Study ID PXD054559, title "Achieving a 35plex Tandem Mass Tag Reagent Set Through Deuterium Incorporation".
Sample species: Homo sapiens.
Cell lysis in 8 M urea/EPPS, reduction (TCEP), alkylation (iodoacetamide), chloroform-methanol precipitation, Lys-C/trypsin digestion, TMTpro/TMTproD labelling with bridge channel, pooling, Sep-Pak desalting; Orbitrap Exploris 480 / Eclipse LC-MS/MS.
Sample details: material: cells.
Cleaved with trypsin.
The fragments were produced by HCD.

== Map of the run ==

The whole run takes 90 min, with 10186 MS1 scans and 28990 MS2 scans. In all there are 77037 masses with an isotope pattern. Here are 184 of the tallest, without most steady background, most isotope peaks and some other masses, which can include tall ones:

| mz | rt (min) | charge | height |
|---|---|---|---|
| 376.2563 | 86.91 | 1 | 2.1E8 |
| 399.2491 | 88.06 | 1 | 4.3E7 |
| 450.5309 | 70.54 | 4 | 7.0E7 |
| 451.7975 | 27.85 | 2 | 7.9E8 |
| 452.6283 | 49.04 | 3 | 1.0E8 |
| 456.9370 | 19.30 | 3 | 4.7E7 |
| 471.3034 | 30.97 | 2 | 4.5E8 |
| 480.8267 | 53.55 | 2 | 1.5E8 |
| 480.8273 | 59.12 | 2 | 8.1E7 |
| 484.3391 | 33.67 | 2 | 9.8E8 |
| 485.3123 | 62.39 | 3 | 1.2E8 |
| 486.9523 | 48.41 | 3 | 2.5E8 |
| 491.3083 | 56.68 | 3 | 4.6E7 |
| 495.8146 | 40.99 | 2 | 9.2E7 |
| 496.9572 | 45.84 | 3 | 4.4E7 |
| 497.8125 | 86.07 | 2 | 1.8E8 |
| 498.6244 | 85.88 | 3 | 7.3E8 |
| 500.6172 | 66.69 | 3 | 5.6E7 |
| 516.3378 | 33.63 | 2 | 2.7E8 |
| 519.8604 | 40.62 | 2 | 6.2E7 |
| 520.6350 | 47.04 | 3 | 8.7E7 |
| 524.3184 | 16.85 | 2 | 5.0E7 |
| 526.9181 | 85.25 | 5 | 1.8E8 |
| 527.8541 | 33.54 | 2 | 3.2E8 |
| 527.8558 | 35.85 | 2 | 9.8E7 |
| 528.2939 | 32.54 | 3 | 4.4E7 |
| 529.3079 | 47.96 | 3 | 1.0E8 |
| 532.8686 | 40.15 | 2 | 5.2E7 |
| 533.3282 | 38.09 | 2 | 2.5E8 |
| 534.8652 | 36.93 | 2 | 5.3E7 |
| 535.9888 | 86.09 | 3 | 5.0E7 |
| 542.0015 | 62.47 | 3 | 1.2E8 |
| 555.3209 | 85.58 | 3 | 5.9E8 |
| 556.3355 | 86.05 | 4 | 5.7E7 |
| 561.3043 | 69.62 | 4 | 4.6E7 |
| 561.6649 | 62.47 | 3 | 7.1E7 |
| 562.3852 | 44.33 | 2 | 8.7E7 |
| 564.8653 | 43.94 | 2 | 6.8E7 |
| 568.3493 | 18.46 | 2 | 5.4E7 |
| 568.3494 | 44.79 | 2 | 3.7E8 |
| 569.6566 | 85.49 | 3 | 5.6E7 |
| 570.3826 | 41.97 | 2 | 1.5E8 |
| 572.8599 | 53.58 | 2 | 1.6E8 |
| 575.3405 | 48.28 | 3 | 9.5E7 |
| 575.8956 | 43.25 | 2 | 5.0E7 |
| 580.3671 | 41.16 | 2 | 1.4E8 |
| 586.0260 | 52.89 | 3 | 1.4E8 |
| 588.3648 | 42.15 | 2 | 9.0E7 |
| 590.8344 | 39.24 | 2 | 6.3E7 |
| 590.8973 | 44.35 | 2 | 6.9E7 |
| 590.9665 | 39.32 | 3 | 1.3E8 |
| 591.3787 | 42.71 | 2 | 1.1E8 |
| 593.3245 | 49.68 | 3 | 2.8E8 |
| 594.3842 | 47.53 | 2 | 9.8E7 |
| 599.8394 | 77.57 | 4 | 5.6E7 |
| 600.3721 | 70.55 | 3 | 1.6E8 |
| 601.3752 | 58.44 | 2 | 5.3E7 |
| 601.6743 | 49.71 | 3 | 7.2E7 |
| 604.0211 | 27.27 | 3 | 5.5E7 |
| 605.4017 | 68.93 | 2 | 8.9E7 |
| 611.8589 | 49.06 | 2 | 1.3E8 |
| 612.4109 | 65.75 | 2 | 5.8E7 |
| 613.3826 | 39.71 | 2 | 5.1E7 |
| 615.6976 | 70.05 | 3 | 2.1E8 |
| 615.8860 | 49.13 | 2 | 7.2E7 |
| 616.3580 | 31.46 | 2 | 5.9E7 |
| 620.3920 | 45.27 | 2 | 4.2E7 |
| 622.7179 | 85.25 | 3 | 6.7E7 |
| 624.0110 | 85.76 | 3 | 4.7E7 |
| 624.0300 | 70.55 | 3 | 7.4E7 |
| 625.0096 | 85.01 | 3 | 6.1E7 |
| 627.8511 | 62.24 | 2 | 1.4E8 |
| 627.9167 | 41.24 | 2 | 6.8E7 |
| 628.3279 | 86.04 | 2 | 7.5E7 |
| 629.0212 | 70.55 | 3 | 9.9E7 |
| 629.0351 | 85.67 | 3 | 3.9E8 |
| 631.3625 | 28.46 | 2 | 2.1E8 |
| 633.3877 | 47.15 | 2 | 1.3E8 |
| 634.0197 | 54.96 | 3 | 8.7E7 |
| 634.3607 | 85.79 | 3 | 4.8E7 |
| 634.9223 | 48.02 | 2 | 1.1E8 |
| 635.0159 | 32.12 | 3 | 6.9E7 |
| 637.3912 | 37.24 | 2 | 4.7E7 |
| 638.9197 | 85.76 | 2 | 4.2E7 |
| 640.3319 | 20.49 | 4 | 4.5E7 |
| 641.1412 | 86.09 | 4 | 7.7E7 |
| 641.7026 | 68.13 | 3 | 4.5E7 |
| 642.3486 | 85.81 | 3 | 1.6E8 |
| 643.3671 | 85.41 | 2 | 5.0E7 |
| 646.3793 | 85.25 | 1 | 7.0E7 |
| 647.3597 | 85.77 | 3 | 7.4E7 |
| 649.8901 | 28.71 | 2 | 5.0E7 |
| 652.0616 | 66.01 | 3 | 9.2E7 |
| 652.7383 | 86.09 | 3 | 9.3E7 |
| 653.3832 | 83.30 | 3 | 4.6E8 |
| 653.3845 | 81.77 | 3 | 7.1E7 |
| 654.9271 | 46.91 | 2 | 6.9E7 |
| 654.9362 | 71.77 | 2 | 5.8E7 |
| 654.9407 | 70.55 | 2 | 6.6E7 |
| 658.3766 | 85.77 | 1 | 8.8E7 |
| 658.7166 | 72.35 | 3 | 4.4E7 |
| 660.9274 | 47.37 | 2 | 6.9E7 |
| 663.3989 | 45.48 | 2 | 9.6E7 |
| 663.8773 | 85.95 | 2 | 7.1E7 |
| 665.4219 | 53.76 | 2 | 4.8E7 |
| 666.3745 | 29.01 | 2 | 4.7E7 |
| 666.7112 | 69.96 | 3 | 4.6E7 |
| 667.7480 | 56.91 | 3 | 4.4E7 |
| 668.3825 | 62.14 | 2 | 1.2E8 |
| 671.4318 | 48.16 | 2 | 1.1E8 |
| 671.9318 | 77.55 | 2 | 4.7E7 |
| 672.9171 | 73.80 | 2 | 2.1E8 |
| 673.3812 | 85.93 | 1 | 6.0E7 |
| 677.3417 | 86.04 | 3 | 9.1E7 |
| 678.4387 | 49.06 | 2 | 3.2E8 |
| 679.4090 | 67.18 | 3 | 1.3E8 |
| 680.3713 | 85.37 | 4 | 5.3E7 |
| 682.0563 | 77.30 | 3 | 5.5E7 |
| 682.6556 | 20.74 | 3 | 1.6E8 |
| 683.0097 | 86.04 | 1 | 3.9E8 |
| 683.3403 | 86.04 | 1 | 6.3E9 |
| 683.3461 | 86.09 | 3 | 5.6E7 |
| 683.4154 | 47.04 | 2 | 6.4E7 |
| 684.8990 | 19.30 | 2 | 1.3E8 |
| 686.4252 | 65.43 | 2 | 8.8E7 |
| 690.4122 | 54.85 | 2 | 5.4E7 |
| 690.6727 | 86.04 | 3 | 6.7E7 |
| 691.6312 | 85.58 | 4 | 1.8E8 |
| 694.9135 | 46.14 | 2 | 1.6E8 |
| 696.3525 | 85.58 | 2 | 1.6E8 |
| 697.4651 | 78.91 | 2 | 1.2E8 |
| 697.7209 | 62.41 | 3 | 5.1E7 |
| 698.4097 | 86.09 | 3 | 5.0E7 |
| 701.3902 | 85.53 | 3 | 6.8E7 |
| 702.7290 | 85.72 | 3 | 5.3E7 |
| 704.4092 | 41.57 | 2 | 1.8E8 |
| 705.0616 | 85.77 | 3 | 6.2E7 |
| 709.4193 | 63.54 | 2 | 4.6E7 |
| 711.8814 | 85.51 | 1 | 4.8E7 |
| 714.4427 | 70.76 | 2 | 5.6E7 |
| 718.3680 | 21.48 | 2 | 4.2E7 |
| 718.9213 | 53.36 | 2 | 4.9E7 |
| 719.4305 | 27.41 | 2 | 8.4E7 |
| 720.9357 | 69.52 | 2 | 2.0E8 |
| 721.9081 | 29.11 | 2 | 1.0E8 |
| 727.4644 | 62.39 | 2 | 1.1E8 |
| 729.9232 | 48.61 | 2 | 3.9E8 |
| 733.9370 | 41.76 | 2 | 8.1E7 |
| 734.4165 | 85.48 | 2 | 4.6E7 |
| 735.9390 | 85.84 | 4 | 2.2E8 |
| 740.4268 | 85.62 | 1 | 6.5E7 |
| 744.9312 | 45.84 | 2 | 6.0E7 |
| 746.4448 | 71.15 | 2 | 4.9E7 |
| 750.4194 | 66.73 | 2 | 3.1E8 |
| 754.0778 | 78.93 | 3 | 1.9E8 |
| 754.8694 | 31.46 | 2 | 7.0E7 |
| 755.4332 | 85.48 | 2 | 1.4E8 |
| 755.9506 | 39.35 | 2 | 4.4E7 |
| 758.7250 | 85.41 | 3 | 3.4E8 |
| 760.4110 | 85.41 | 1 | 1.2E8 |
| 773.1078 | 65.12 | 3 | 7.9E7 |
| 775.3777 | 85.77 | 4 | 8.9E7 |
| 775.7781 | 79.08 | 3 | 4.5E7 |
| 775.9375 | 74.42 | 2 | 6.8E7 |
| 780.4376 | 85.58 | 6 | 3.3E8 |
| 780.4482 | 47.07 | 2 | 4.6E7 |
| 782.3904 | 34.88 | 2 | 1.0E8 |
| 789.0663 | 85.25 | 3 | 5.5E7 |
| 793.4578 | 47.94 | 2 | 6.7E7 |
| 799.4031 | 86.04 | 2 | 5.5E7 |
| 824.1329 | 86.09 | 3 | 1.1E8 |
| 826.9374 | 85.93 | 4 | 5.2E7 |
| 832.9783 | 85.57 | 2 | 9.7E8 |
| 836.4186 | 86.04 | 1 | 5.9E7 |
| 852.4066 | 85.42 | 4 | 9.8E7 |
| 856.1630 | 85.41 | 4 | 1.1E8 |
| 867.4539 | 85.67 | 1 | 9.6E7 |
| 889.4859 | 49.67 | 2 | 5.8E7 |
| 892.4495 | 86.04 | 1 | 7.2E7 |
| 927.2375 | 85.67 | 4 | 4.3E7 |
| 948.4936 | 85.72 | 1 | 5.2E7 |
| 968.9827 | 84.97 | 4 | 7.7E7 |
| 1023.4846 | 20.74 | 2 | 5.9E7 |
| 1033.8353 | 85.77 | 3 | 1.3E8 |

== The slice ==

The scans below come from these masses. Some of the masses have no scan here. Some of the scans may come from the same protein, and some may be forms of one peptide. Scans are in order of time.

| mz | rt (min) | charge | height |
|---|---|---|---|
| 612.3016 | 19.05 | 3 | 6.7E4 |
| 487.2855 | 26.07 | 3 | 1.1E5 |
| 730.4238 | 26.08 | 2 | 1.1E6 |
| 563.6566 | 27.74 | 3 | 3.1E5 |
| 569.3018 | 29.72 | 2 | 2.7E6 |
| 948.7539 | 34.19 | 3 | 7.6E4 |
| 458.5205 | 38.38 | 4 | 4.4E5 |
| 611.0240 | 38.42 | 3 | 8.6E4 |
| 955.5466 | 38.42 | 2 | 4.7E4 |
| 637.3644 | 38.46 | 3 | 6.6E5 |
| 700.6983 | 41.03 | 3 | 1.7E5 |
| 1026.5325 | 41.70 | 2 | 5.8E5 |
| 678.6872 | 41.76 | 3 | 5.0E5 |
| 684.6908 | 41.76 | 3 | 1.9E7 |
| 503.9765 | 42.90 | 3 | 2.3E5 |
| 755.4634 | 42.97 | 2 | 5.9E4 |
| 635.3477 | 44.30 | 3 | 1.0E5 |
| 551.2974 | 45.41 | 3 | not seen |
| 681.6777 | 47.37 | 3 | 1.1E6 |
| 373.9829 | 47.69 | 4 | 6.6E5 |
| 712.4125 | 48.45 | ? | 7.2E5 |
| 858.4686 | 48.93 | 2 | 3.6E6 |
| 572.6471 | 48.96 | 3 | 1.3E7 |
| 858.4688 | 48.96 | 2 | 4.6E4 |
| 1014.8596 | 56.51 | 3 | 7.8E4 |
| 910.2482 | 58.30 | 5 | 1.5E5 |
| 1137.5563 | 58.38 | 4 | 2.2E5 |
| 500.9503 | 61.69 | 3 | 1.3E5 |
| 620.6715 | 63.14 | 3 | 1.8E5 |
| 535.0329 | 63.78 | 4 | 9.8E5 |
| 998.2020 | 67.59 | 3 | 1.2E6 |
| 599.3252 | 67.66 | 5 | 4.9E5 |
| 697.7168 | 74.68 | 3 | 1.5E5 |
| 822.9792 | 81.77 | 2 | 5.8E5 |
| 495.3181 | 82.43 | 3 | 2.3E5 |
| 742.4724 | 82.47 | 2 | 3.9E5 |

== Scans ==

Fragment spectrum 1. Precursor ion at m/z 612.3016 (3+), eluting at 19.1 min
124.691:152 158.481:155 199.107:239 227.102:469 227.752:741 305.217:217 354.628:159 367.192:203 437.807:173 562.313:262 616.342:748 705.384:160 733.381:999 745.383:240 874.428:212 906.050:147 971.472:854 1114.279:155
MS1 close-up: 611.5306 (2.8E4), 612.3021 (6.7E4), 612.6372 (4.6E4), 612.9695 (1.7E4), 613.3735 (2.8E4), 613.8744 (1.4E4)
Possible identities:
1. [+304.2071]-QENGMPEEPATTAR (confidence 90%)
From: Serine/threonine-protein kinase PAK 4 (PAK4, O96013)
What each peak is:
124.691 152 ?
158.481 155 ?
199.107 239 int(PE-CO)
227.102 469 int(PE)
227.752 741 ?
305.217 217 ?
354.628 159 ?
367.192 203 ?
437.807 173 ?
562.313 262 b2
616.342 748 y6
705.384 160 a4
733.381 999 b4
745.383 240 y7
874.428 212 y8
906.050 147 ?
971.472 854 y9
1114.279 155 ?

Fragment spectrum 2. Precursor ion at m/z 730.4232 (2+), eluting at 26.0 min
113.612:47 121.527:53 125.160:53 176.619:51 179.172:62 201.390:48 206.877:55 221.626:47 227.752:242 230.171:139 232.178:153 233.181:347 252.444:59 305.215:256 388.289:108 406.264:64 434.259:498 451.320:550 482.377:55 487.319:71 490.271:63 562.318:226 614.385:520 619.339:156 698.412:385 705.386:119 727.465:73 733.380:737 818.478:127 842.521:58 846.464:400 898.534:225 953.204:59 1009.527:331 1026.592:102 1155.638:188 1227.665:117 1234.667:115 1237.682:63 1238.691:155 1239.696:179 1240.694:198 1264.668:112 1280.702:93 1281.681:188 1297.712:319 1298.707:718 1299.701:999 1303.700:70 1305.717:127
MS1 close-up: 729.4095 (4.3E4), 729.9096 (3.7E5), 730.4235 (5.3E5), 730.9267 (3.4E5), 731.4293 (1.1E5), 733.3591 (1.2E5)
Possible identities:
1. [+304.2071]-EQGNIYK[+304.2071] (confidence 99%)
From: Caveolin-1 (CAV1, Q03135)
What each peak is:
113.612 47 ?
121.527 53 ?
125.160 53 ?
176.619 51 ?
179.172 62 ?
201.390 48 ?
206.877 55 ?
221.626 47 ?
227.752 242 ?
230.171 139 ?
232.178 153 ?
233.181 347 ?
252.444 59 ?
305.215 256 whole tag
388.289 108 ?
406.264 64 a1
434.259 498 b1
451.320 550 y1
482.377 55 ?
487.319 71 ?
490.271 63 ?
562.318 226 b2
614.385 520 y2
619.339 156 b3
698.412 385 ?
705.386 119 a4
727.465 73 y3
733.380 737 b4
818.478 127 ?
842.521 58 ?
846.464 400 b5
898.534 225 y5
953.204 59 ?
1009.527 331 b6
1026.592 102 y6
1155.638 188 ?
1227.665 117 ?
1234.667 115 ?
1237.682 63 ?
1238.691 155 ?
1239.696 179 ?
1240.694 198 ?
1264.668 112 ?
1280.702 93 ?
1281.681 188 ?
1297.712 319 ?
1298.707 718 ?
1299.701 999 ?
1303.700 70 ?
1305.717 127 ?

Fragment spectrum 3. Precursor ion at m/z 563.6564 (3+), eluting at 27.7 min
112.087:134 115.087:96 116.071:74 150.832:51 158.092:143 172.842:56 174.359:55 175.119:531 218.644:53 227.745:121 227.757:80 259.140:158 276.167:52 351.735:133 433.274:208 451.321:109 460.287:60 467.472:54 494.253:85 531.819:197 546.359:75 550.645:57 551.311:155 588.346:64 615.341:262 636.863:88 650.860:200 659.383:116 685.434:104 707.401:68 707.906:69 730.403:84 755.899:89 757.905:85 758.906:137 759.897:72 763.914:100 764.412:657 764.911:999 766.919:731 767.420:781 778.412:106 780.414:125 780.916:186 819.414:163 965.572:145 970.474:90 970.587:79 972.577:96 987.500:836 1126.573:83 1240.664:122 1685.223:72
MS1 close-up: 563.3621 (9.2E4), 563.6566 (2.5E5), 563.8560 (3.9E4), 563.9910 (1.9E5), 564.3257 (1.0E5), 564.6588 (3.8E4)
Possible identities:
1. [+304.2071]-QLRPAC[+57.0215]AQALTR (confidence 99%)
From: Mitochondrial Rho GTPase 2 (RHOT2, Q8IXI1)
What each peak is:
112.087 134 R-NH3 immonium
115.087 96 ?
116.071 74 ?
150.832 51 ?
158.092 143 y1-NH3
172.842 56 ?
174.359 55 ?
175.119 531 y1
218.644 53 ?
227.745 121 ?
227.757 80 ?
259.140 158 y2-NH3
276.167 52 y2
351.735 133 b3^2
433.274 208 b1
451.321 109 ?
460.287 60 y4
467.472 54 ?
494.253 85 y9^2
531.819 197 ?
546.359 75 b2
550.645 57 ?
551.311 155 b7^2
588.346 64 y5
615.341 262 b8^2
636.863 88 ?
650.860 200 b9^2
659.383 116 y6
685.434 104 b3-NH3
707.401 68 b10^2
707.906 69 b10^2+i
730.403 84 ?
755.899 89 ?
757.905 85 ?
758.906 137 ?
759.897 72 ?
763.914 100 ?
764.412 657 ?
764.911 999 ?
766.919 731 ?
767.420 781 ?
778.412 106 ?
780.414 125 ?
780.916 186 ?
819.414 163 y7
965.572 145 ?
970.474 90 y9-NH3
970.587 79 ?
972.577 96 ?
987.500 836 y9
1126.573 83 y10-NH3
1240.664 122 ?
1685.223 72 ?

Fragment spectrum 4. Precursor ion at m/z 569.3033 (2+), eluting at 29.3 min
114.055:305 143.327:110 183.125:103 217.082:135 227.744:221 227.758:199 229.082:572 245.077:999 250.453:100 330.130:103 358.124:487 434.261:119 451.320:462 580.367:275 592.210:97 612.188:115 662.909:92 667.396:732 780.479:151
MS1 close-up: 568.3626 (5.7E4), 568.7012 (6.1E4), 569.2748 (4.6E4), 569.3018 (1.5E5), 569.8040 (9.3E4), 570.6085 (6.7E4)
Possible identities:
1. [+42.0106]-ADELSEK[+304.2071] (confidence 99%)
From: Caveolin-1 (CAV1, Q03135)
What each peak is:
114.055 305 b1
143.327 110 ?
183.125 103 ?
217.082 135 int(SE)
227.744 221 ?
227.758 199 ?
229.082 572 b2
245.077 999 int(DE)
250.453 100 ?
330.130 103 a3
358.124 487 b3
434.261 119 ?
451.320 462 y1
580.367 275 y2
592.210 97 ?
612.188 115 ?
662.909 92 ?
667.396 732 y3
780.479 151 y4

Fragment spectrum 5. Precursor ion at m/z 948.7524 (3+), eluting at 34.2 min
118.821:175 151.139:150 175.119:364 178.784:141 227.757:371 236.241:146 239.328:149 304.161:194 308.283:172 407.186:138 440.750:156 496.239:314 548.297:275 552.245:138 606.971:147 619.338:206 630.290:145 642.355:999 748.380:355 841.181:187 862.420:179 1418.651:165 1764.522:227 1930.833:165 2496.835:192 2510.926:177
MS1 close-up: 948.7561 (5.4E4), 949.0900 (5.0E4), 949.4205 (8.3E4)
Possible identities:
1. [+304.2071]-DQAENEDGAQENTFSM[+15.9949]DPQLER (confidence 90%)
From: Dynamin-2 (DNM2, P50570)
What each peak is:
118.821 175 ?
151.139 150 ?
175.119 364 y1
178.784 141 ?
227.757 371 ?
236.241 146 ?
239.328 149 ?
304.161 194 y2
308.283 172 ?
407.186 138 ?
440.750 156 ?
496.239 314 ?
548.297 275 b2
552.245 138 ?
606.971 147 ?
619.338 206 b3
630.290 145 ?
642.355 999 y5
748.380 355 b4
841.181 187 ?
862.420 179 b5
1418.651 165 y12-CH4SO
1764.522 227 ?
1930.833 165 ?
2496.835 192 ?
2510.926 177 ?

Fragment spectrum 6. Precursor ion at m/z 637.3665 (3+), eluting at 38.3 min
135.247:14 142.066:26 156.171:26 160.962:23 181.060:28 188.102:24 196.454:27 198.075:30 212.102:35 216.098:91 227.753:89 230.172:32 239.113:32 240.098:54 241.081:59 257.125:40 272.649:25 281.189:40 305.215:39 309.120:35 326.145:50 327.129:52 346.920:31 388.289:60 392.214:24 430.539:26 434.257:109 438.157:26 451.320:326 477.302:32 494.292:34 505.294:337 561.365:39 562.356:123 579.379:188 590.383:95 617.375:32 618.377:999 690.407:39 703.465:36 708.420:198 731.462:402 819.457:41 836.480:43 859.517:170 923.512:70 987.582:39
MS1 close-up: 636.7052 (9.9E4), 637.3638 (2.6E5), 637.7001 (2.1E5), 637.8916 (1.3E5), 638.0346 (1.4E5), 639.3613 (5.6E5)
Possible identities:
1. [+304.2071]-EALIQQSQEQK[+304.2071] (confidence 99%)
From: Coiled-coil domain-containing protein 91 (CCDC91, Q7Z6B0)
What each peak is:
135.247 14 ?
142.066 26 ?
156.171 26 ?
160.962 23 ?
181.060 28 ?
188.102 24 int(QS-CO)
196.454 27 ?
198.075 30 ?
212.102 35 ?
216.098 91 int(QS)
227.753 89 ?
230.172 32 ?
239.113 32 ?
240.098 54 ?
241.081 59 ?
257.125 40 int(QQ)
272.649 25 ?
281.189 40 ?
305.215 39 whole tag
309.120 35 ?
326.145 50 ?
327.129 52 ?
346.920 31 ?
388.289 60 ?
392.214 24 ?
430.539 26 ?
434.257 109 b1
438.157 26 ?
451.320 326 y1
477.302 32 a2
494.292 34 ?
505.294 337 b2
561.365 39 y2-H2O
562.356 123 y2-NH3
579.379 188 y2
590.383 95 a3
617.375 32 ?
618.377 999 b3
690.407 39 y3-H2O
703.465 36 a4
708.420 198 y3
731.462 402 b4
819.457 41 y4-NH3
836.480 43 y4
859.517 170 b5
923.512 70 y5
987.582 39 b6

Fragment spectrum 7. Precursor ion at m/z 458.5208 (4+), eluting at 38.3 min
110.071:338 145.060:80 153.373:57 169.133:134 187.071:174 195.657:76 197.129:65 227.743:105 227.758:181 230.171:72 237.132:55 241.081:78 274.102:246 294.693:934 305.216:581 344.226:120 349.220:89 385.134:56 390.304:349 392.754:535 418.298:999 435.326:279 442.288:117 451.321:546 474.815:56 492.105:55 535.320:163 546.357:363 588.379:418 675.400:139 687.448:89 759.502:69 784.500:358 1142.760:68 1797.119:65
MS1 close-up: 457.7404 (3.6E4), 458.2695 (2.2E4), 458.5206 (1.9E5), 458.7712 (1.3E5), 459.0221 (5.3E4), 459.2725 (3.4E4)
Possible identities:
1. [+304.2071]-LQESGEVPVHK[+304.2071] (confidence 99%)
From: Protein lin-7 homolog A (LIN7A, O14910)
What each peak is:
110.071 338 H immonium
145.060 80 int(SG)
153.373 57 ?
169.133 134 int(VP-CO)
187.071 174 int(GE)
195.657 76 ?
197.129 65 int(VP)
227.743 105 ?
227.758 181 ?
230.171 72 ?
237.132 55 ?
241.081 78 ?
274.102 246 int(ESG)
294.693 934 y2^2
305.216 581 whole tag
344.226 120 y3^2
349.220 89 ?
385.134 56 ?
390.304 349 a1
392.754 535 y4^2
418.298 999 b1
435.326 279 ?
442.288 117 y5^2
451.321 546 y1
474.815 56 ?
492.105 55 ?
535.320 163 y7^2
546.357 363 b2
588.379 418 y2
675.400 139 b3
687.448 89 y3
759.502 69 ?
784.500 358 y4
1142.760 68 ?
1797.119 65 ?

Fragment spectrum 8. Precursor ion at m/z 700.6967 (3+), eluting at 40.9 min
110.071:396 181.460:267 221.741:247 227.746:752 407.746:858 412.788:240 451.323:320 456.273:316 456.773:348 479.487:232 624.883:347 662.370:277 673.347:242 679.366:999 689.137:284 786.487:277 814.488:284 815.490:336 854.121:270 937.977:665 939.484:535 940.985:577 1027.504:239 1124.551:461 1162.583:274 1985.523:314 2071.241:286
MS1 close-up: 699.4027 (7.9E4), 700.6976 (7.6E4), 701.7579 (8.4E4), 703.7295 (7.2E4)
Possible identities: unidentified

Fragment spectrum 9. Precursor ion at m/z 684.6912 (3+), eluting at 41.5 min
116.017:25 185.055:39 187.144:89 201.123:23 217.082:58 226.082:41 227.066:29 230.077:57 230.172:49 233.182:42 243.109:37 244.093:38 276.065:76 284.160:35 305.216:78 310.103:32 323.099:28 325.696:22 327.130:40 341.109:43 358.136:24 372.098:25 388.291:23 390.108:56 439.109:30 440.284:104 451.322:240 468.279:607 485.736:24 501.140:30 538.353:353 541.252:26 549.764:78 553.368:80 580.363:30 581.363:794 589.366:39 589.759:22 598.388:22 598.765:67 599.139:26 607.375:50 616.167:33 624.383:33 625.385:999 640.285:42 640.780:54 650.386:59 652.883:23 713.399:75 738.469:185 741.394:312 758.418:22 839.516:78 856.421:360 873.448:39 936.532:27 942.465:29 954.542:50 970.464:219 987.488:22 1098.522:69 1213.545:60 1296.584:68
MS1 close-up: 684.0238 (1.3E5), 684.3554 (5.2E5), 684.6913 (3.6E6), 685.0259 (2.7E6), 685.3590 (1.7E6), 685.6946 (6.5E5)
Possible identities:
1. [+304.2071]-YIC[+57.0215]DNQDTISSK[+304.2071] (confidence 99%)
From: Albumin (ALB, P02769, Bos taurus), a common contaminant
What each peak is:
116.017 25 ?
185.055 39 ?
187.144 89 ?
201.123 23 int(IS)
217.082 58 int(DT)
226.082 41 ?
227.066 29 ?
230.077 57 int(DN)
230.172 49 ?
233.182 42 ?
243.109 37 int(NQ)
244.093 38 int(QD)
276.065 76 int(C[+57.0215]D)
284.160 35 ?
305.216 78 whole tag
310.103 32 ?
323.099 28 ?
325.696 22 ?
327.130 40 ?
341.109 43 ?
358.136 24 int(DNQ)
372.098 25 ?
388.291 23 ?
390.108 56 int(C[+57.0215]DN)
439.109 30 ?
440.284 104 a1
451.322 240 y1
468.279 607 b1
485.736 24 ?
501.140 30 ?
538.353 353 y2
541.252 26 ?
549.764 78 ?
553.368 80 a2
580.363 30 ?
581.363 794 b2
589.366 39 ?
589.759 22 ?
598.388 22 ?
598.765 67 ?
599.139 26 ?
607.375 50 y3-H2O
616.167 33 ?
624.383 33 ?
625.385 999 y3
640.285 42 ?
640.780 54 ?
650.386 59 ?
652.883 23 ?
713.399 75 a3
738.469 185 y4
741.394 312 b3
758.418 22 ?
839.516 78 y5
856.421 360 b4
873.448 39 ?
936.532 27 y6-H2O
942.465 29 a5
954.542 50 y6
970.464 219 b5
987.488 22 ?
1098.522 69 b6
1213.545 60 b7
1296.584 68 b8-H2O

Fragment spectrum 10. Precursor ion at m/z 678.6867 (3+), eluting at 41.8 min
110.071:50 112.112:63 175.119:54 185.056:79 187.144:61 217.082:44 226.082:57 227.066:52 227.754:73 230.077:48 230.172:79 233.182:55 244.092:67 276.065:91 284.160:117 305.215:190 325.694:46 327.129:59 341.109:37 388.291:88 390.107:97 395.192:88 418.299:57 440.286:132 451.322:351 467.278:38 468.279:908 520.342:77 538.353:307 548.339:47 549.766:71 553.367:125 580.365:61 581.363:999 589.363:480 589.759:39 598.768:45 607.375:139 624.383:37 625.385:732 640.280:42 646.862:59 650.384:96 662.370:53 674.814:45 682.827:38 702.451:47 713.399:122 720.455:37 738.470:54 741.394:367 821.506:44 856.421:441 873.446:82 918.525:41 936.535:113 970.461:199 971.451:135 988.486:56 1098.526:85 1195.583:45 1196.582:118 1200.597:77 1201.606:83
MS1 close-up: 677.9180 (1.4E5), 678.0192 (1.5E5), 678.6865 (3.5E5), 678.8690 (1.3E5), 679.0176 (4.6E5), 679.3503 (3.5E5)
Compared with scan 9, the neutral mass is about 18.01 Da lighter. Recurring here: scan 9's b3, b4, b5, b6, y1, y2, y3 and y4. Shifted by that mass: that scan's y5 to 821.506, y6 to 936.535.
Possible identities:
1. [+304.2071]-YIC[+57.0215]DNQDT[-18.0106]ISSK[+304.2071] (confidence 85%)
2. something else (confidence 15%)
From: Albumin (ALB, P02769, Bos taurus), a common contaminant
What each peak is:
110.071 50 ?
112.112 63 ?
175.119 54 ?
185.056 79 ?
187.144 61 ?
217.082 44 ?
226.082 57 ?
227.066 52 ?
227.754 73 ?
230.077 48 int(DN)
230.172 79 ?
233.182 55 ?
244.092 67 int(QD)
276.065 91 int(C[+57.0215]D)
284.160 117 int(T[-18.0106]IS)
305.215 190 whole tag
325.694 46 ?
327.129 59 int(QDT[-18.0106])
341.109 37 ?
388.291 88 ?
390.107 97 int(C[+57.0215]DN)
395.192 88 ?
418.299 57 ?
440.286 132 a1
451.322 351 y1
467.278 38 ?
468.279 908 b1
520.342 77 y2-H2O
538.353 307 y2
548.339 47 ?
549.766 71 ?
553.367 125 a2
580.365 61 ?
581.363 999 b2
589.363 480 ?
589.759 39 ?
598.768 45 ?
607.375 139 y3-H2O
624.383 37 ?
625.385 732 y3
640.280 42 ?
646.862 59 ?
650.384 96 ?
662.370 53 ?
674.814 45 ?
682.827 38 ?
702.451 47 ?
713.399 122 a3
720.455 37 y4-H2O
738.470 54 y4
741.394 367 b3
821.506 44 y5
856.421 441 b4
873.446 82 ?
918.525 41 y6-H2O
936.535 113 y6
970.461 199 b5
971.451 135 ?
988.486 56 ?
1098.526 85 b6
1195.583 45 ?
1196.582 118 ?
1200.597 77 ?
1201.606 83 ?

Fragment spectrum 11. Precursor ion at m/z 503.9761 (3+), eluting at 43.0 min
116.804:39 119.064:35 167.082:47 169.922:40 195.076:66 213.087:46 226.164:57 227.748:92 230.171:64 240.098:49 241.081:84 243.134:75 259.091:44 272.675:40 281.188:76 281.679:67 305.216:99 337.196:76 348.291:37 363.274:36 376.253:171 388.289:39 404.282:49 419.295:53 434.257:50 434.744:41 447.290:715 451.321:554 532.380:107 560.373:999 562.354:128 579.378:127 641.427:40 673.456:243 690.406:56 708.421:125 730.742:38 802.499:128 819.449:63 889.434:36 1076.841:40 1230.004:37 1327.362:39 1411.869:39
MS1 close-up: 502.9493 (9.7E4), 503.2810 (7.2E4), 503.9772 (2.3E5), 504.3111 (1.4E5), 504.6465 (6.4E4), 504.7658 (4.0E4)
Possible identities:
1. [+304.2071]-AAIIEEQK[+304.2071] (confidence 99%)
From: Coiled-coil domain-containing protein 91 (CCDC91, Q7Z6B0)
What each peak is:
116.804 39 ?
119.064 35 ?
167.082 47 ?
169.922 40 ?
195.076 66 ?
213.087 46 ?
226.164 57 y1^2
227.748 92 ?
230.171 64 ?
240.098 49 ?
241.081 84 int(EE-H2O)
243.134 75 int(IE)
259.091 44 int(EE)
272.675 40 ?
281.188 76 ?
281.679 67 y2-NH3^2
305.216 99 whole tag
337.196 76 ?
348.291 37 ?
363.274 36 ?
376.253 171 b1
388.289 39 ?
404.282 49 ?
419.295 53 a2
434.257 50 ?
434.744 41 ?
447.290 715 b2
451.321 554 y1
532.380 107 a3
560.373 999 b3
562.354 128 y2-NH3
579.378 127 y2
641.427 40 ?
673.456 243 b4
690.406 56 y3-H2O
708.421 125 y3
730.742 38 ?
802.499 128 b5
819.449 63 y4-H2O
889.434 36 ?
1076.841 40 ?
1230.004 37 ?
1327.362 39 ?
1411.869 39 ?

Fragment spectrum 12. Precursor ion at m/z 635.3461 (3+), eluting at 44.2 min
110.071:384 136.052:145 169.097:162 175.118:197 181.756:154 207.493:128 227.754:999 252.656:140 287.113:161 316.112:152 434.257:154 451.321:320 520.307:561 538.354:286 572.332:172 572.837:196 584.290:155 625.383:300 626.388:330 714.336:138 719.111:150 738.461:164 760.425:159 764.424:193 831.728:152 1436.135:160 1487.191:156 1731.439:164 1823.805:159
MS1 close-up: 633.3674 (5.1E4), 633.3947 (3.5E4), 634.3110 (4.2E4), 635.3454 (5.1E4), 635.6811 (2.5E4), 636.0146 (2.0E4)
Possible identities:
1. [+304.2071]-SQPFSGEEISSK[+304.2071] (confidence 99%)
From: Ubiquitin carboxyl-terminal hydrolase 54 (USP54, Q70EL1)
What each peak is:
110.071 384 ?
136.052 145 ?
169.097 162 ?
175.118 197 ?
181.756 154 ?
207.493 128 ?
227.754 999 ?
252.656 140 ?
287.113 161 ?
316.112 152 int(GEE)
434.257 154 y5^2
451.321 320 y1
520.307 561 b2
538.354 286 y2
572.332 172 ?
572.837 196 ?
584.290 155 ?
625.383 300 y3
626.388 330 ?
714.336 138 ?
719.111 150 ?
738.461 164 y4
760.425 159 ?
764.424 193 b4
831.728 152 ?
1436.135 160 ?
1487.191 156 ?
1731.439 164 ?
1823.805 159 ?

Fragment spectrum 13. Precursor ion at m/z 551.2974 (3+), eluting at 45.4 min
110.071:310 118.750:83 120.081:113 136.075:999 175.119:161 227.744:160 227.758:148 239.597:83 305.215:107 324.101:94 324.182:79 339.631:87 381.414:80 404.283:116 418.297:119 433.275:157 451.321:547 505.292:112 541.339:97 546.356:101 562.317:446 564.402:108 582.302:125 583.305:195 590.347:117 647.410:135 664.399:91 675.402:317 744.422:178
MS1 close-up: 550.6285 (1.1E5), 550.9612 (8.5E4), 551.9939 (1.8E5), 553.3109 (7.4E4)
Possible identities: no reliable match

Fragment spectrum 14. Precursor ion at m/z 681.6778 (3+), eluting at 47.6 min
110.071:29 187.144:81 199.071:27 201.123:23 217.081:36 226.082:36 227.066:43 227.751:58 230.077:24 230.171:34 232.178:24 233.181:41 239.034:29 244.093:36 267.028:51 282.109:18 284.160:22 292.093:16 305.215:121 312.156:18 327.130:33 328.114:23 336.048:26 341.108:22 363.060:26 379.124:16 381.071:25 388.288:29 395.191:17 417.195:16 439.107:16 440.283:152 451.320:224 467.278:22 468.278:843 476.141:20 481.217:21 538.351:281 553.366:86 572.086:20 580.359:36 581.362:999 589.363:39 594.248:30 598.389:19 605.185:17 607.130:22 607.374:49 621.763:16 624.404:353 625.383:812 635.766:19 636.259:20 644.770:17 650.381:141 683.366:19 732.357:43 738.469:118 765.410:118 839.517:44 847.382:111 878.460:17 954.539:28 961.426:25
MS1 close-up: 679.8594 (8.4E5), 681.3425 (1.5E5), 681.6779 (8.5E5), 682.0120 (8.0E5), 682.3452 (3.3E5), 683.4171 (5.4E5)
Compared with scan 9, the neutral mass is about 9.04 Da lighter. Recurring here: that scan's b1, b2, y1, y2, y3, y4, y5 and y6. Moved by the same mass: scan 9's b3 to 732.357, b4 to 847.382, b5 to 961.426.
Possible identities:
1. [+304.2071]-YIC[+47.9847]DNQDTISSK[+304.2071] (confidence 90%)
From: Albumin (ALB, P02769, Bos taurus), a common contaminant
What each peak is:
110.071 29 ?
187.144 81 ?
199.071 27 int(DT-H2O)
201.123 23 int(IS)
217.081 36 int(DT)
226.082 36 ?
227.066 43 ?
227.751 58 ?
230.077 24 int(DN)
230.171 34 ?
232.178 24 ?
233.181 41 ?
239.034 29 int(C[+47.9847]D-CO)
244.093 36 int(QD)
267.028 51 int(C[+47.9847]D)
282.109 18 ?
284.160 22 ?
292.093 16 ?
305.215 121 whole tag
312.156 18 ?
327.130 33 ?
328.114 23 ?
336.048 26 ?
341.108 22 ?
363.060 26 ?
379.124 16 ?
381.071 25 int(C[+47.9847]DN)
388.288 29 ?
395.191 17 ?
417.195 16 int(DTIS)
439.107 16 ?
440.283 152 a1
451.320 224 y1
467.278 22 ?
468.278 843 b1
476.141 20 ?
481.217 21 ?
538.351 281 y2
553.366 86 a2
572.086 20 ?
580.359 36 ?
581.362 999 b2
589.363 39 ?
594.248 30 ?
598.389 19 ?
605.185 17 ?
607.130 22 ?
607.374 49 y3-H2O
621.763 16 ?
624.404 353 ?
625.383 812 y3
635.766 19 ?
636.259 20 ?
644.770 17 ?
650.381 141 ?
683.366 19 ?
732.357 43 b3
738.469 118 y4
765.410 118 ?
839.517 44 y5
847.382 111 b4
878.460 17 ?
954.539 28 y6
961.426 25 b5

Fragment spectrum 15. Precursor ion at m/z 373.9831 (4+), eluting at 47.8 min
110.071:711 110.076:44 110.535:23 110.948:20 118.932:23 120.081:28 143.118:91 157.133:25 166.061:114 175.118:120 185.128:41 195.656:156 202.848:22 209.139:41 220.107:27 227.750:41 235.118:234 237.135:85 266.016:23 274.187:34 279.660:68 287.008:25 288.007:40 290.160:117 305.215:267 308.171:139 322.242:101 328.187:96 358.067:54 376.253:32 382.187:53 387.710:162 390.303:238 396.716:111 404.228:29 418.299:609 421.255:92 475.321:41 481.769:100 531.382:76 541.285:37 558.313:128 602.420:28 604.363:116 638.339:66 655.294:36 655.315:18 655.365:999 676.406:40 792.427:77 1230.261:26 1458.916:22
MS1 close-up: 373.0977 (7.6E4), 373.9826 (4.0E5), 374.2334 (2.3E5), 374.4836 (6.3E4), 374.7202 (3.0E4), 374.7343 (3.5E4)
Possible identities:
1. [+304.2071]-IIAVHPHFVR (confidence 99%)
From: Vacuolar protein sorting-associated protein 41 homolog (VPS41, P49754)
What each peak is:
110.071 711 H immonium
110.076 44 ?
110.535 23 ?
110.948 20 ?
118.932 23 ?
120.081 28 F immonium
143.118 91 ?
157.133 25 int(IA-CO)
166.061 114 ?
175.118 120 y1
185.128 41 int(IA)
195.656 156 ?
202.848 22 ?
209.139 41 int(VH-CO)
220.107 27 ?
227.750 41 ?
235.118 234 int(HP)
237.135 85 int(VH)
266.016 23 ?
274.187 34 y2
279.660 68 y4^2
287.008 25 ?
288.007 40 ?
290.160 117 ?
305.215 267 whole tag
308.171 139 int(AVH)
322.242 101 ?
328.187 96 y5^2
358.067 54 ?
376.253 32 ?
382.187 53 int(PHF)
387.710 162 ?
390.303 238 a1
396.716 111 y6^2
404.228 29 y3-NH3
418.299 609 b1
421.255 92 y3
475.321 41 ?
481.769 100 y8^2
531.382 76 b2
541.285 37 y4-NH3
558.313 128 y4
602.420 28 b3
604.363 116 ?
638.339 66 y5-NH3
655.294 36 ?
655.315 18 ?
655.365 999 y5
676.406 40 ?
792.427 77 y6
1230.261 26 ?
1458.916 22 ?

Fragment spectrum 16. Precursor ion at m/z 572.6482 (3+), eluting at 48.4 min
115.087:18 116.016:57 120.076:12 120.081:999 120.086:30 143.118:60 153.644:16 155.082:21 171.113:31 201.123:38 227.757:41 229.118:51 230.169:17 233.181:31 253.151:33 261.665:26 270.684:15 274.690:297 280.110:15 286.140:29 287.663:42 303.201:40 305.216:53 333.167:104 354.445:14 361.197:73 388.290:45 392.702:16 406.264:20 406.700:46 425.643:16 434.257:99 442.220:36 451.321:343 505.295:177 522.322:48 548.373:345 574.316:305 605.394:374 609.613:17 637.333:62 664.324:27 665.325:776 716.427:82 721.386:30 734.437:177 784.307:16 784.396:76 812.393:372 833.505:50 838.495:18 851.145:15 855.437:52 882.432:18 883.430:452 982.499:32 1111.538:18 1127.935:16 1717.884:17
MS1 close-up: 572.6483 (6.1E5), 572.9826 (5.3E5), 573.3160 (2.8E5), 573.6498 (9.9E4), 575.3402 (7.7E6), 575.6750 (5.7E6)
Possible identities:
1. [+304.2071]-EAC[+57.0215]FAVEGPK[+304.2071] (confidence 99%)
From: Albumin (ALB, P02769, Bos taurus), a common contaminant
What each peak is:
115.087 18 ?
116.016 57 ?
120.076 12 ?
120.081 999 F immonium
120.086 30 ?
143.118 60 int(AV-CO)
153.644 16 ?
155.082 21 int(GP)
171.113 31 int(AV)
201.123 38 int(VE-CO)
227.757 41 ?
229.118 51 int(VE)
230.169 17 ?
233.181 31 ?
253.151 33 ?
261.665 26 ?
270.684 15 ?
274.690 297 y2^2
280.110 15 ?
286.140 29 int(VEG)
287.663 42 ?
303.201 40 y3^2
305.216 53 whole tag
333.167 104 ?
354.445 14 ?
361.197 73 ?
388.290 45 ?
392.702 16 ?
406.264 20 a1
406.700 46 ?
425.643 16 ?
434.257 99 b1
442.220 36 ?
451.321 343 y1
505.295 177 b2
522.322 48 ?
548.373 345 y2
574.316 305 ?
605.394 374 y3
609.613 17 ?
637.333 62 a3
664.324 27 ?
665.325 776 b3
716.427 82 y4-H2O
721.386 30 ?
734.437 177 y4
784.307 16 ?
784.396 76 a4
812.393 372 b4
833.505 50 y5
838.495 18 ?
851.145 15 ?
855.437 52 a5
882.432 18 ?
883.430 452 b5
982.499 32 b6
1111.538 18 b7
1127.935 16 ?
1717.884 17 ?

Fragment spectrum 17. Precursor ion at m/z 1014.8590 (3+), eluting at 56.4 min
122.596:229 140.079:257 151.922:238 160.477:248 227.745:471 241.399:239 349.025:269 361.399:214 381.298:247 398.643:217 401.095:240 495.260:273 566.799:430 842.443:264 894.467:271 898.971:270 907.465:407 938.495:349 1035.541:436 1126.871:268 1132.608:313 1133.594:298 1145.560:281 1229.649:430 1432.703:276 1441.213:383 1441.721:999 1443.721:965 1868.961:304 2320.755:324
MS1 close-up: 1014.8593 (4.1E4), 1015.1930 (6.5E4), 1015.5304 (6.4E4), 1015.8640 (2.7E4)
Possible identities:
1. [+304.2071]-MEQQPTRPPQTSQPPPPPPPMPFR (confidence 60%)
2. something else (confidence 40%)
From: ELL-associated factor 1 (EAF1, Q96JC9), if the peptide is right
What each peak is:
122.596 229 ?
140.079 257 ?
151.922 238 ?
160.477 248 ?
227.745 471 ?
241.399 239 ?
349.025 269 ?
361.399 214 ?
381.298 247 ?
398.643 217 ?
401.095 240 ?
495.260 273 ?
566.799 430 y10^2
842.443 264 ?
894.467 271 ?
898.971 270 ?
907.465 407 b13^2
938.495 349 y8
1035.541 436 y9
1126.871 268 ?
1132.608 313 y10
1133.594 298 ?
1145.560 281 ?
1229.649 430 y11
1432.703 276 ?
1441.213 383 ?
1441.721 999 ?
1443.721 965 ?
1868.961 304 ?
2320.755 324 ?

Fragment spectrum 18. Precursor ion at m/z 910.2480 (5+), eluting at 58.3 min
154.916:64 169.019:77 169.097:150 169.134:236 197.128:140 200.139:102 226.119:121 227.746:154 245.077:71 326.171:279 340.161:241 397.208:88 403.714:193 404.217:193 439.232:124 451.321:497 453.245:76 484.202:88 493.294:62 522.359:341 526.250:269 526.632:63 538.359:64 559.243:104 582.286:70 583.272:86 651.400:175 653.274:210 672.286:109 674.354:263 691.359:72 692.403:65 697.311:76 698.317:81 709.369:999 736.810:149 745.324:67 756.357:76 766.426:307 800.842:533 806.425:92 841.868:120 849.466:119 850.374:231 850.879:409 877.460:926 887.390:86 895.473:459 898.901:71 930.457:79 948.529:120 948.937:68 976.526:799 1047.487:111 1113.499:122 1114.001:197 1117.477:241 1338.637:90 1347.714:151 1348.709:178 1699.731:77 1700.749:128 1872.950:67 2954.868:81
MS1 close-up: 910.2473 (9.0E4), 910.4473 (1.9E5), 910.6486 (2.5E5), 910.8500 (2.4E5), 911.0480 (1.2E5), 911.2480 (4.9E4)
Possible identities:
1. [+304.2071]-STSEPAVPPEEAEPHTEPEEQVPVEAEPQNIEDEAK[+304.2071] (confidence 90%)
From: Aspartyl/asparaginyl beta-hydroxylase (ASPH, Q12797)
What each peak is:
154.916 64 ?
169.019 77 ?
169.097 150 int(PA)
169.134 236 int(VP-CO)
197.128 140 int(VP)
200.139 102 ?
226.119 121 int(PQ)
227.746 154 ?
245.077 71 int(ED)
326.171 279 int(PVE)
340.161 241 int(PQN)
397.208 88 int(EPAV)
403.714 193 ?
404.217 193 ?
439.232 124 y5-H2O^2
451.321 497 y1
453.245 76 int(PQNI)
484.202 88 int(PEEQ)
493.294 62 b2
522.359 341 y2
526.250 269 int(PVEAE)
526.632 63 ?
538.359 64 ?
559.243 104 ?
582.286 70 int(PQNIE)
583.272 86 int(PEEQV)
651.400 175 y3
653.274 210 int(PPEEAE)
672.286 109 ?
674.354 263 y9^2
691.359 72 b4-H2O
692.403 65 ?
697.311 76 int(PQNIED)
698.317 81 ?
709.369 999 b4
736.810 149 ?
745.324 67 ?
756.357 76 ?
766.426 307 y4
800.842 533 ?
806.425 92 b5
841.868 120 ?
849.466 119 a6
850.374 231 ?
850.879 409 ?
877.460 926 b6
887.390 86 ?
895.473 459 y5
898.901 71 ?
930.457 79 ?
948.529 120 a7
948.937 68 ?
976.526 799 b7
1047.487 111 ?
1113.499 122 ?
1114.001 197 ?
1117.477 241 ?
1338.637 90 ?
1347.714 151 y9
1348.709 178 y9+i
1699.731 77 ?
1700.749 128 ?
1872.950 67 y14
2954.868 81 ?

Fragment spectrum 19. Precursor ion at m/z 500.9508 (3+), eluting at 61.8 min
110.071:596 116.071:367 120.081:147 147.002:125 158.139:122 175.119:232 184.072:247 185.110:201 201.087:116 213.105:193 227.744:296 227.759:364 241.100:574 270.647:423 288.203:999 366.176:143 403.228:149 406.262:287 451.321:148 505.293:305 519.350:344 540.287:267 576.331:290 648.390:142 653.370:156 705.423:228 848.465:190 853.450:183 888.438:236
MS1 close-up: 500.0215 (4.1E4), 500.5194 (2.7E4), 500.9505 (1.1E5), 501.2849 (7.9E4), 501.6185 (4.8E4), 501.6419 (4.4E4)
Possible identities:
1. [+304.2071]-GGRIC[+57.0215]LHDIR (confidence 99%)
From: Putative ferritin heavy polypeptide-like 19 (FTH1P19, P0C7X4)
What each peak is:
110.071 596 H immonium
116.071 367 ?
120.081 147 ?
147.002 125 ?
158.139 122 ?
175.119 232 y1
184.072 247 ?
185.110 201 ?
201.087 116 ?
213.105 193 ?
227.744 296 ?
227.759 364 ?
241.100 574 ?
270.647 423 y4^2
288.203 999 y2
366.176 143 int(LHD)
403.228 149 y3
406.262 287 ?
451.321 148 ?
505.293 305 ?
519.350 344 ?
540.287 267 y4
576.331 290 ?
648.390 142 ?
653.370 156 y5
705.423 228 ?
848.465 190 b5
853.450 183 ?
888.438 236 ?

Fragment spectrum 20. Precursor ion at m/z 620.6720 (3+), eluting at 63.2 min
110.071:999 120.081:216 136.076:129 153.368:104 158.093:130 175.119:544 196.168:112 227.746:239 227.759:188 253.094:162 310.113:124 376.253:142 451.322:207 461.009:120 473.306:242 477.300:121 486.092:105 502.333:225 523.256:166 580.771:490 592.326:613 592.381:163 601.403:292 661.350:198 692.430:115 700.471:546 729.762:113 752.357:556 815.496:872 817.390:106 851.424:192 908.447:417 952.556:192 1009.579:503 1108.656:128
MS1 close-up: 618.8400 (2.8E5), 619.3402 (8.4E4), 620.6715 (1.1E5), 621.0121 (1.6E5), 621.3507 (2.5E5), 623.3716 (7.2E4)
Possible identities:
1. [+304.2071]-ATDC[+57.0215]VGHDVVTLLR (confidence 99%)
From: Hexokinase-1 (HK1, P19367)
What each peak is:
110.071 999 H immonium
120.081 216 ?
136.076 129 ?
153.368 104 ?
158.093 130 y1-NH3
175.119 544 y1
196.168 112 ?
227.746 239 ?
227.759 188 ?
253.094 162 int(HD)
310.113 124 int(GHD)
376.253 142 b1
451.322 207 ?
461.009 120 ?
473.306 242 ?
477.300 121 b2
486.092 105 ?
502.333 225 y4
523.256 166 b7^2
580.771 490 b8^2
592.326 613 b3
592.381 163 ?
601.403 292 y5
661.350 198 ?
692.430 115 ?
700.471 546 y6
729.762 113 ?
752.357 556 b4
815.496 872 y7
817.390 106 ?
851.424 192 b5
908.447 417 b6
952.556 192 y8
1009.579 503 y9
1108.656 128 y10

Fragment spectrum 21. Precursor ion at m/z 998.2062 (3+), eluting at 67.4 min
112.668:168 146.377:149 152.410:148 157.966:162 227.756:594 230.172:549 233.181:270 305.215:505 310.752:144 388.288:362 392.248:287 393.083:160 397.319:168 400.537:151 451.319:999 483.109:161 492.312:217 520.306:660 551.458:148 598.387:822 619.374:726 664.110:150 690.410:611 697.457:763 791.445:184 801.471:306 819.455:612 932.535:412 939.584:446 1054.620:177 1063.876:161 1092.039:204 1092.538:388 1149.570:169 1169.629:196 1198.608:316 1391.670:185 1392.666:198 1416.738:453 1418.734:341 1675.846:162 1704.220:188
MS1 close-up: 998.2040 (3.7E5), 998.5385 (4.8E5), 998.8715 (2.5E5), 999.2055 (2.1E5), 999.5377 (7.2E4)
Possible identities:
1. [+304.2071]-SQVAELNDDDK[+304.2071]DDEIVFK[+304.2071] (confidence 99%)
From: MKI67 FHA domain-interacting nucleolar phosphoprotein (NIFK, Q9BYG3)
What each peak is:
112.668 168 ?
146.377 149 ?
152.410 148 ?
157.966 162 ?
227.756 594 ?
230.172 549 ?
233.181 270 ?
305.215 505 whole tag
310.752 144 ?
388.288 362 ?
392.248 287 b1
393.083 160 ?
397.319 168 ?
400.537 151 ?
451.319 999 y1
483.109 161 ?
492.312 217 a2
520.306 660 b2
551.458 148 ?
598.387 822 y2
619.374 726 b3
664.110 150 ?
690.410 611 b4
697.457 763 y3
791.445 184 ?
801.471 306 y8^2
819.455 612 b5
932.535 412 b6
939.584 446 y5
1054.620 177 y6
1063.876 161 ?
1092.039 204 b14^2
1092.538 388 b14^2+i
1149.570 169 ?
1169.629 196 y7
1198.608 316 ?
1391.670 185 b10
1392.666 198 b10+i
1416.738 453 ?
1418.734 341 ?
1675.846 162 ?
1704.220 188 ?

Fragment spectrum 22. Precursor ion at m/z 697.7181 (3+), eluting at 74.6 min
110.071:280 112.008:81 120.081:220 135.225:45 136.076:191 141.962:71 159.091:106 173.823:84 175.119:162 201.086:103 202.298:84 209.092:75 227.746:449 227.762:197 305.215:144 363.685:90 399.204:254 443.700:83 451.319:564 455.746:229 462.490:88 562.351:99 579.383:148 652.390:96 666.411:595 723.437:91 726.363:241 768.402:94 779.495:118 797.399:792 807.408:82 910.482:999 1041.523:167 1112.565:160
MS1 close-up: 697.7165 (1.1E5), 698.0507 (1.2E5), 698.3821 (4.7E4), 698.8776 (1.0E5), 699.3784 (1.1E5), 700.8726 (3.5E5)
Possible identities:
1. [+304.2071]-YEEALMAAEISQK[+304.2071] (confidence 99%)
From: Vacuolar protein sorting-associated protein 41 homolog (VPS41, P49754)
What each peak is:
110.071 280 ?
112.008 81 ?
120.081 220 ?
135.225 45 ?
136.076 191 Y immonium
141.962 71 ?
159.091 106 ?
173.823 84 ?
175.119 162 ?
201.086 103 int(EA)
202.298 84 ?
209.092 75 ?
227.746 449 ?
227.762 197 ?
305.215 144 whole tag
363.685 90 ?
399.204 254 ?
443.700 83 ?
451.319 564 y1
455.746 229 ?
462.490 88 ?
562.351 99 y2-NH3
579.383 148 y2
652.390 96 ?
666.411 595 y3
723.437 91 ?
726.363 241 b3
768.402 94 ?
779.495 118 y4
797.399 792 b4
807.408 82 ?
910.482 999 b5
1041.523 167 b6
1112.565 160 b7

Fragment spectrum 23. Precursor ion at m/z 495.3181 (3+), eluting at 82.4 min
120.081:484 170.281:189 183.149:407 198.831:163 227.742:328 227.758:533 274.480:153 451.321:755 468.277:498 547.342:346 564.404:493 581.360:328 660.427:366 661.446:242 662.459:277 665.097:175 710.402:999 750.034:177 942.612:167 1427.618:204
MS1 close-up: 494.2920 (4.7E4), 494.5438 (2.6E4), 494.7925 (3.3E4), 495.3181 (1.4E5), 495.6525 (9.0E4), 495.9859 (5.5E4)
Possible identities:
1. [+304.2071]-YLEIPLK[+304.2071] (confidence 99%)
From: Actin-related protein 8 (ACTR8, Q9H981)
What each peak is:
120.081 484 ?
170.281 189 ?
183.149 407 ?
198.831 163 ?
227.742 328 ?
227.758 533 ?
274.480 153 ?
451.321 755 y1
468.277 498 b1
547.342 346 ?
564.404 493 y2
581.360 328 b2
660.427 366 ?
661.446 242 y3
662.459 277 ?
665.097 175 ?
710.402 999 b3
750.034 177 ?
942.612 167 ?
1427.618 204 ?

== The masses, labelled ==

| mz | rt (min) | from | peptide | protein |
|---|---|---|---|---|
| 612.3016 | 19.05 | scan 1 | [+304.2071]-QENGMPEEPATTAR | PAK4 |
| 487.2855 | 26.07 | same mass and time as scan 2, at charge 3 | [+304.2071]-EQGNIYK[+304.2071] | CAV1 |
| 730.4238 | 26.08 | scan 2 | [+304.2071]-EQGNIYK[+304.2071] | CAV1 |
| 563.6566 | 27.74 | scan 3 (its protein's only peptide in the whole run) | [+304.2071]-QLRPAC[+57.0215]AQALTR | RHOT2 (rests on one peptide) |
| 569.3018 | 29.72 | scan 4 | [+42.0106]-ADELSEK[+304.2071] | CAV1 |
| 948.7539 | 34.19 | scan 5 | [+304.2071]-DQAENEDGAQENTFSM[+15.9949]DPQLER | DNM2 |
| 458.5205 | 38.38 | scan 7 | [+304.2071]-LQESGEVPVHK[+304.2071] | LIN7A |
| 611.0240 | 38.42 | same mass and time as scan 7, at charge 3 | [+304.2071]-LQESGEVPVHK[+304.2071] | LIN7A |
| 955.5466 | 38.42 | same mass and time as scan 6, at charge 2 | [+304.2071]-EALIQQSQEQK[+304.2071] | CCDC91 |
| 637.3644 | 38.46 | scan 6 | [+304.2071]-EALIQQSQEQK[+304.2071] | CCDC91 |
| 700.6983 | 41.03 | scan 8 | no label | - |
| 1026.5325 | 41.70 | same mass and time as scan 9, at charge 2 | [+304.2071]-YIC[+57.0215]DNQDTISSK[+304.2071] | ALB of Bos taurus, a contaminant |
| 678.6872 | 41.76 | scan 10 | [+304.2071]-YIC[+57.0215]DNQDT[-18.0106]ISSK[+304.2071] | ALB of Bos taurus, a contaminant |
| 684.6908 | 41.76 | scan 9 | [+304.2071]-YIC[+57.0215]DNQDTISSK[+304.2071] | ALB of Bos taurus, a contaminant |
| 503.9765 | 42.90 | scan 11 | [+304.2071]-AAIIEEQK[+304.2071] | CCDC91 |
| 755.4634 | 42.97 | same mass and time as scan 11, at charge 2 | [+304.2071]-AAIIEEQK[+304.2071] | CCDC91 |
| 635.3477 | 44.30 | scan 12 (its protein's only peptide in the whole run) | [+304.2071]-SQPFSGEEISSK[+304.2071] | USP54 (rests on one peptide) |
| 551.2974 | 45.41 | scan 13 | no label | - |
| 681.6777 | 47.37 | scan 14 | [+304.2071]-YIC[+47.9847]DNQDTISSK[+304.2071] | ALB of Bos taurus, a contaminant |
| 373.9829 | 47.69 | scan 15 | [+304.2071]-IIAVHPHFVR | VPS41 |
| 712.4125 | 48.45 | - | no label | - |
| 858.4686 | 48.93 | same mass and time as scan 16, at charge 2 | [+304.2071]-EAC[+57.0215]FAVEGPK[+304.2071] | ALB of Bos taurus, a contaminant |
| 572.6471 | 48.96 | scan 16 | [+304.2071]-EAC[+57.0215]FAVEGPK[+304.2071] | ALB of Bos taurus, a contaminant |
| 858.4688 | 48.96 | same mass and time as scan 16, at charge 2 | [+304.2071]-EAC[+57.0215]FAVEGPK[+304.2071] | ALB of Bos taurus, a contaminant |
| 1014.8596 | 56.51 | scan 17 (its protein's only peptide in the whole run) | [+304.2071]-MEQQPTRPPQTSQPPPPPPPMPFR (uncertain) | EAF1, if the peptide is right (rests on one peptide) |
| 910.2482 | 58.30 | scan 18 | [+304.2071]-STSEPAVPPEEAEPHTEPEEQVPVEAEPQNIEDEAK[+304.2071] | ASPH |
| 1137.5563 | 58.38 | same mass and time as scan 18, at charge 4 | [+304.2071]-STSEPAVPPEEAEPHTEPEEQVPVEAEPQNIEDEAK[+304.2071] | ASPH |
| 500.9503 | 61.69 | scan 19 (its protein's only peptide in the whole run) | [+304.2071]-GGRIC[+57.0215]LHDIR | FTH1P19 (rests on one peptide) |
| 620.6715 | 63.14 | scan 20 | [+304.2071]-ATDC[+57.0215]VGHDVVTLLR | HK1 |
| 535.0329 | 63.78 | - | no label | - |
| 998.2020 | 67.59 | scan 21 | [+304.2071]-SQVAELNDDDK[+304.2071]DDEIVFK[+304.2071] | NIFK |
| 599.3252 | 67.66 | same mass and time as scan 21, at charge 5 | [+304.2071]-SQVAELNDDDK[+304.2071]DDEIVFK[+304.2071] | NIFK |
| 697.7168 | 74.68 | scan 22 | [+304.2071]-YEEALMAAEISQK[+304.2071] | VPS41 |
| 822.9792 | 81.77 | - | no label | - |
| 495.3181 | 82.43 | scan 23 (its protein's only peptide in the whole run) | [+304.2071]-YLEIPLK[+304.2071] | ACTR8 (rests on one peptide) |
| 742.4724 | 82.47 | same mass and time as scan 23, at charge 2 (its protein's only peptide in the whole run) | [+304.2071]-YLEIPLK[+304.2071] | ACTR8 (rests on one peptide) |

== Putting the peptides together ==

- Scans 2 and 4: 2 peptides of Caveolin-1 (CAV1, Q03135). These scans cover residues 20-26 and 33-39 of its 178 residues.
- Scans 6 and 11: 2 peptides of Coiled-coil domain-containing protein 91 (CCDC91, Q7Z6B0). These scans cover residues 275-285 and 372-379 of its 441 residues.
- Scans 9, 10, 14 and 16: 2 peptides of Albumin (ALB, P02769, Bos taurus), a common contaminant. These scans cover residues 286-297 and 588-597 of its 607 residues.
- Scans 15 and 22: 2 peptides of Vacuolar protein sorting-associated protein 41 homolog (VPS41, P49754). These scans cover residues 129-138 and 375-387 of its 854 residues.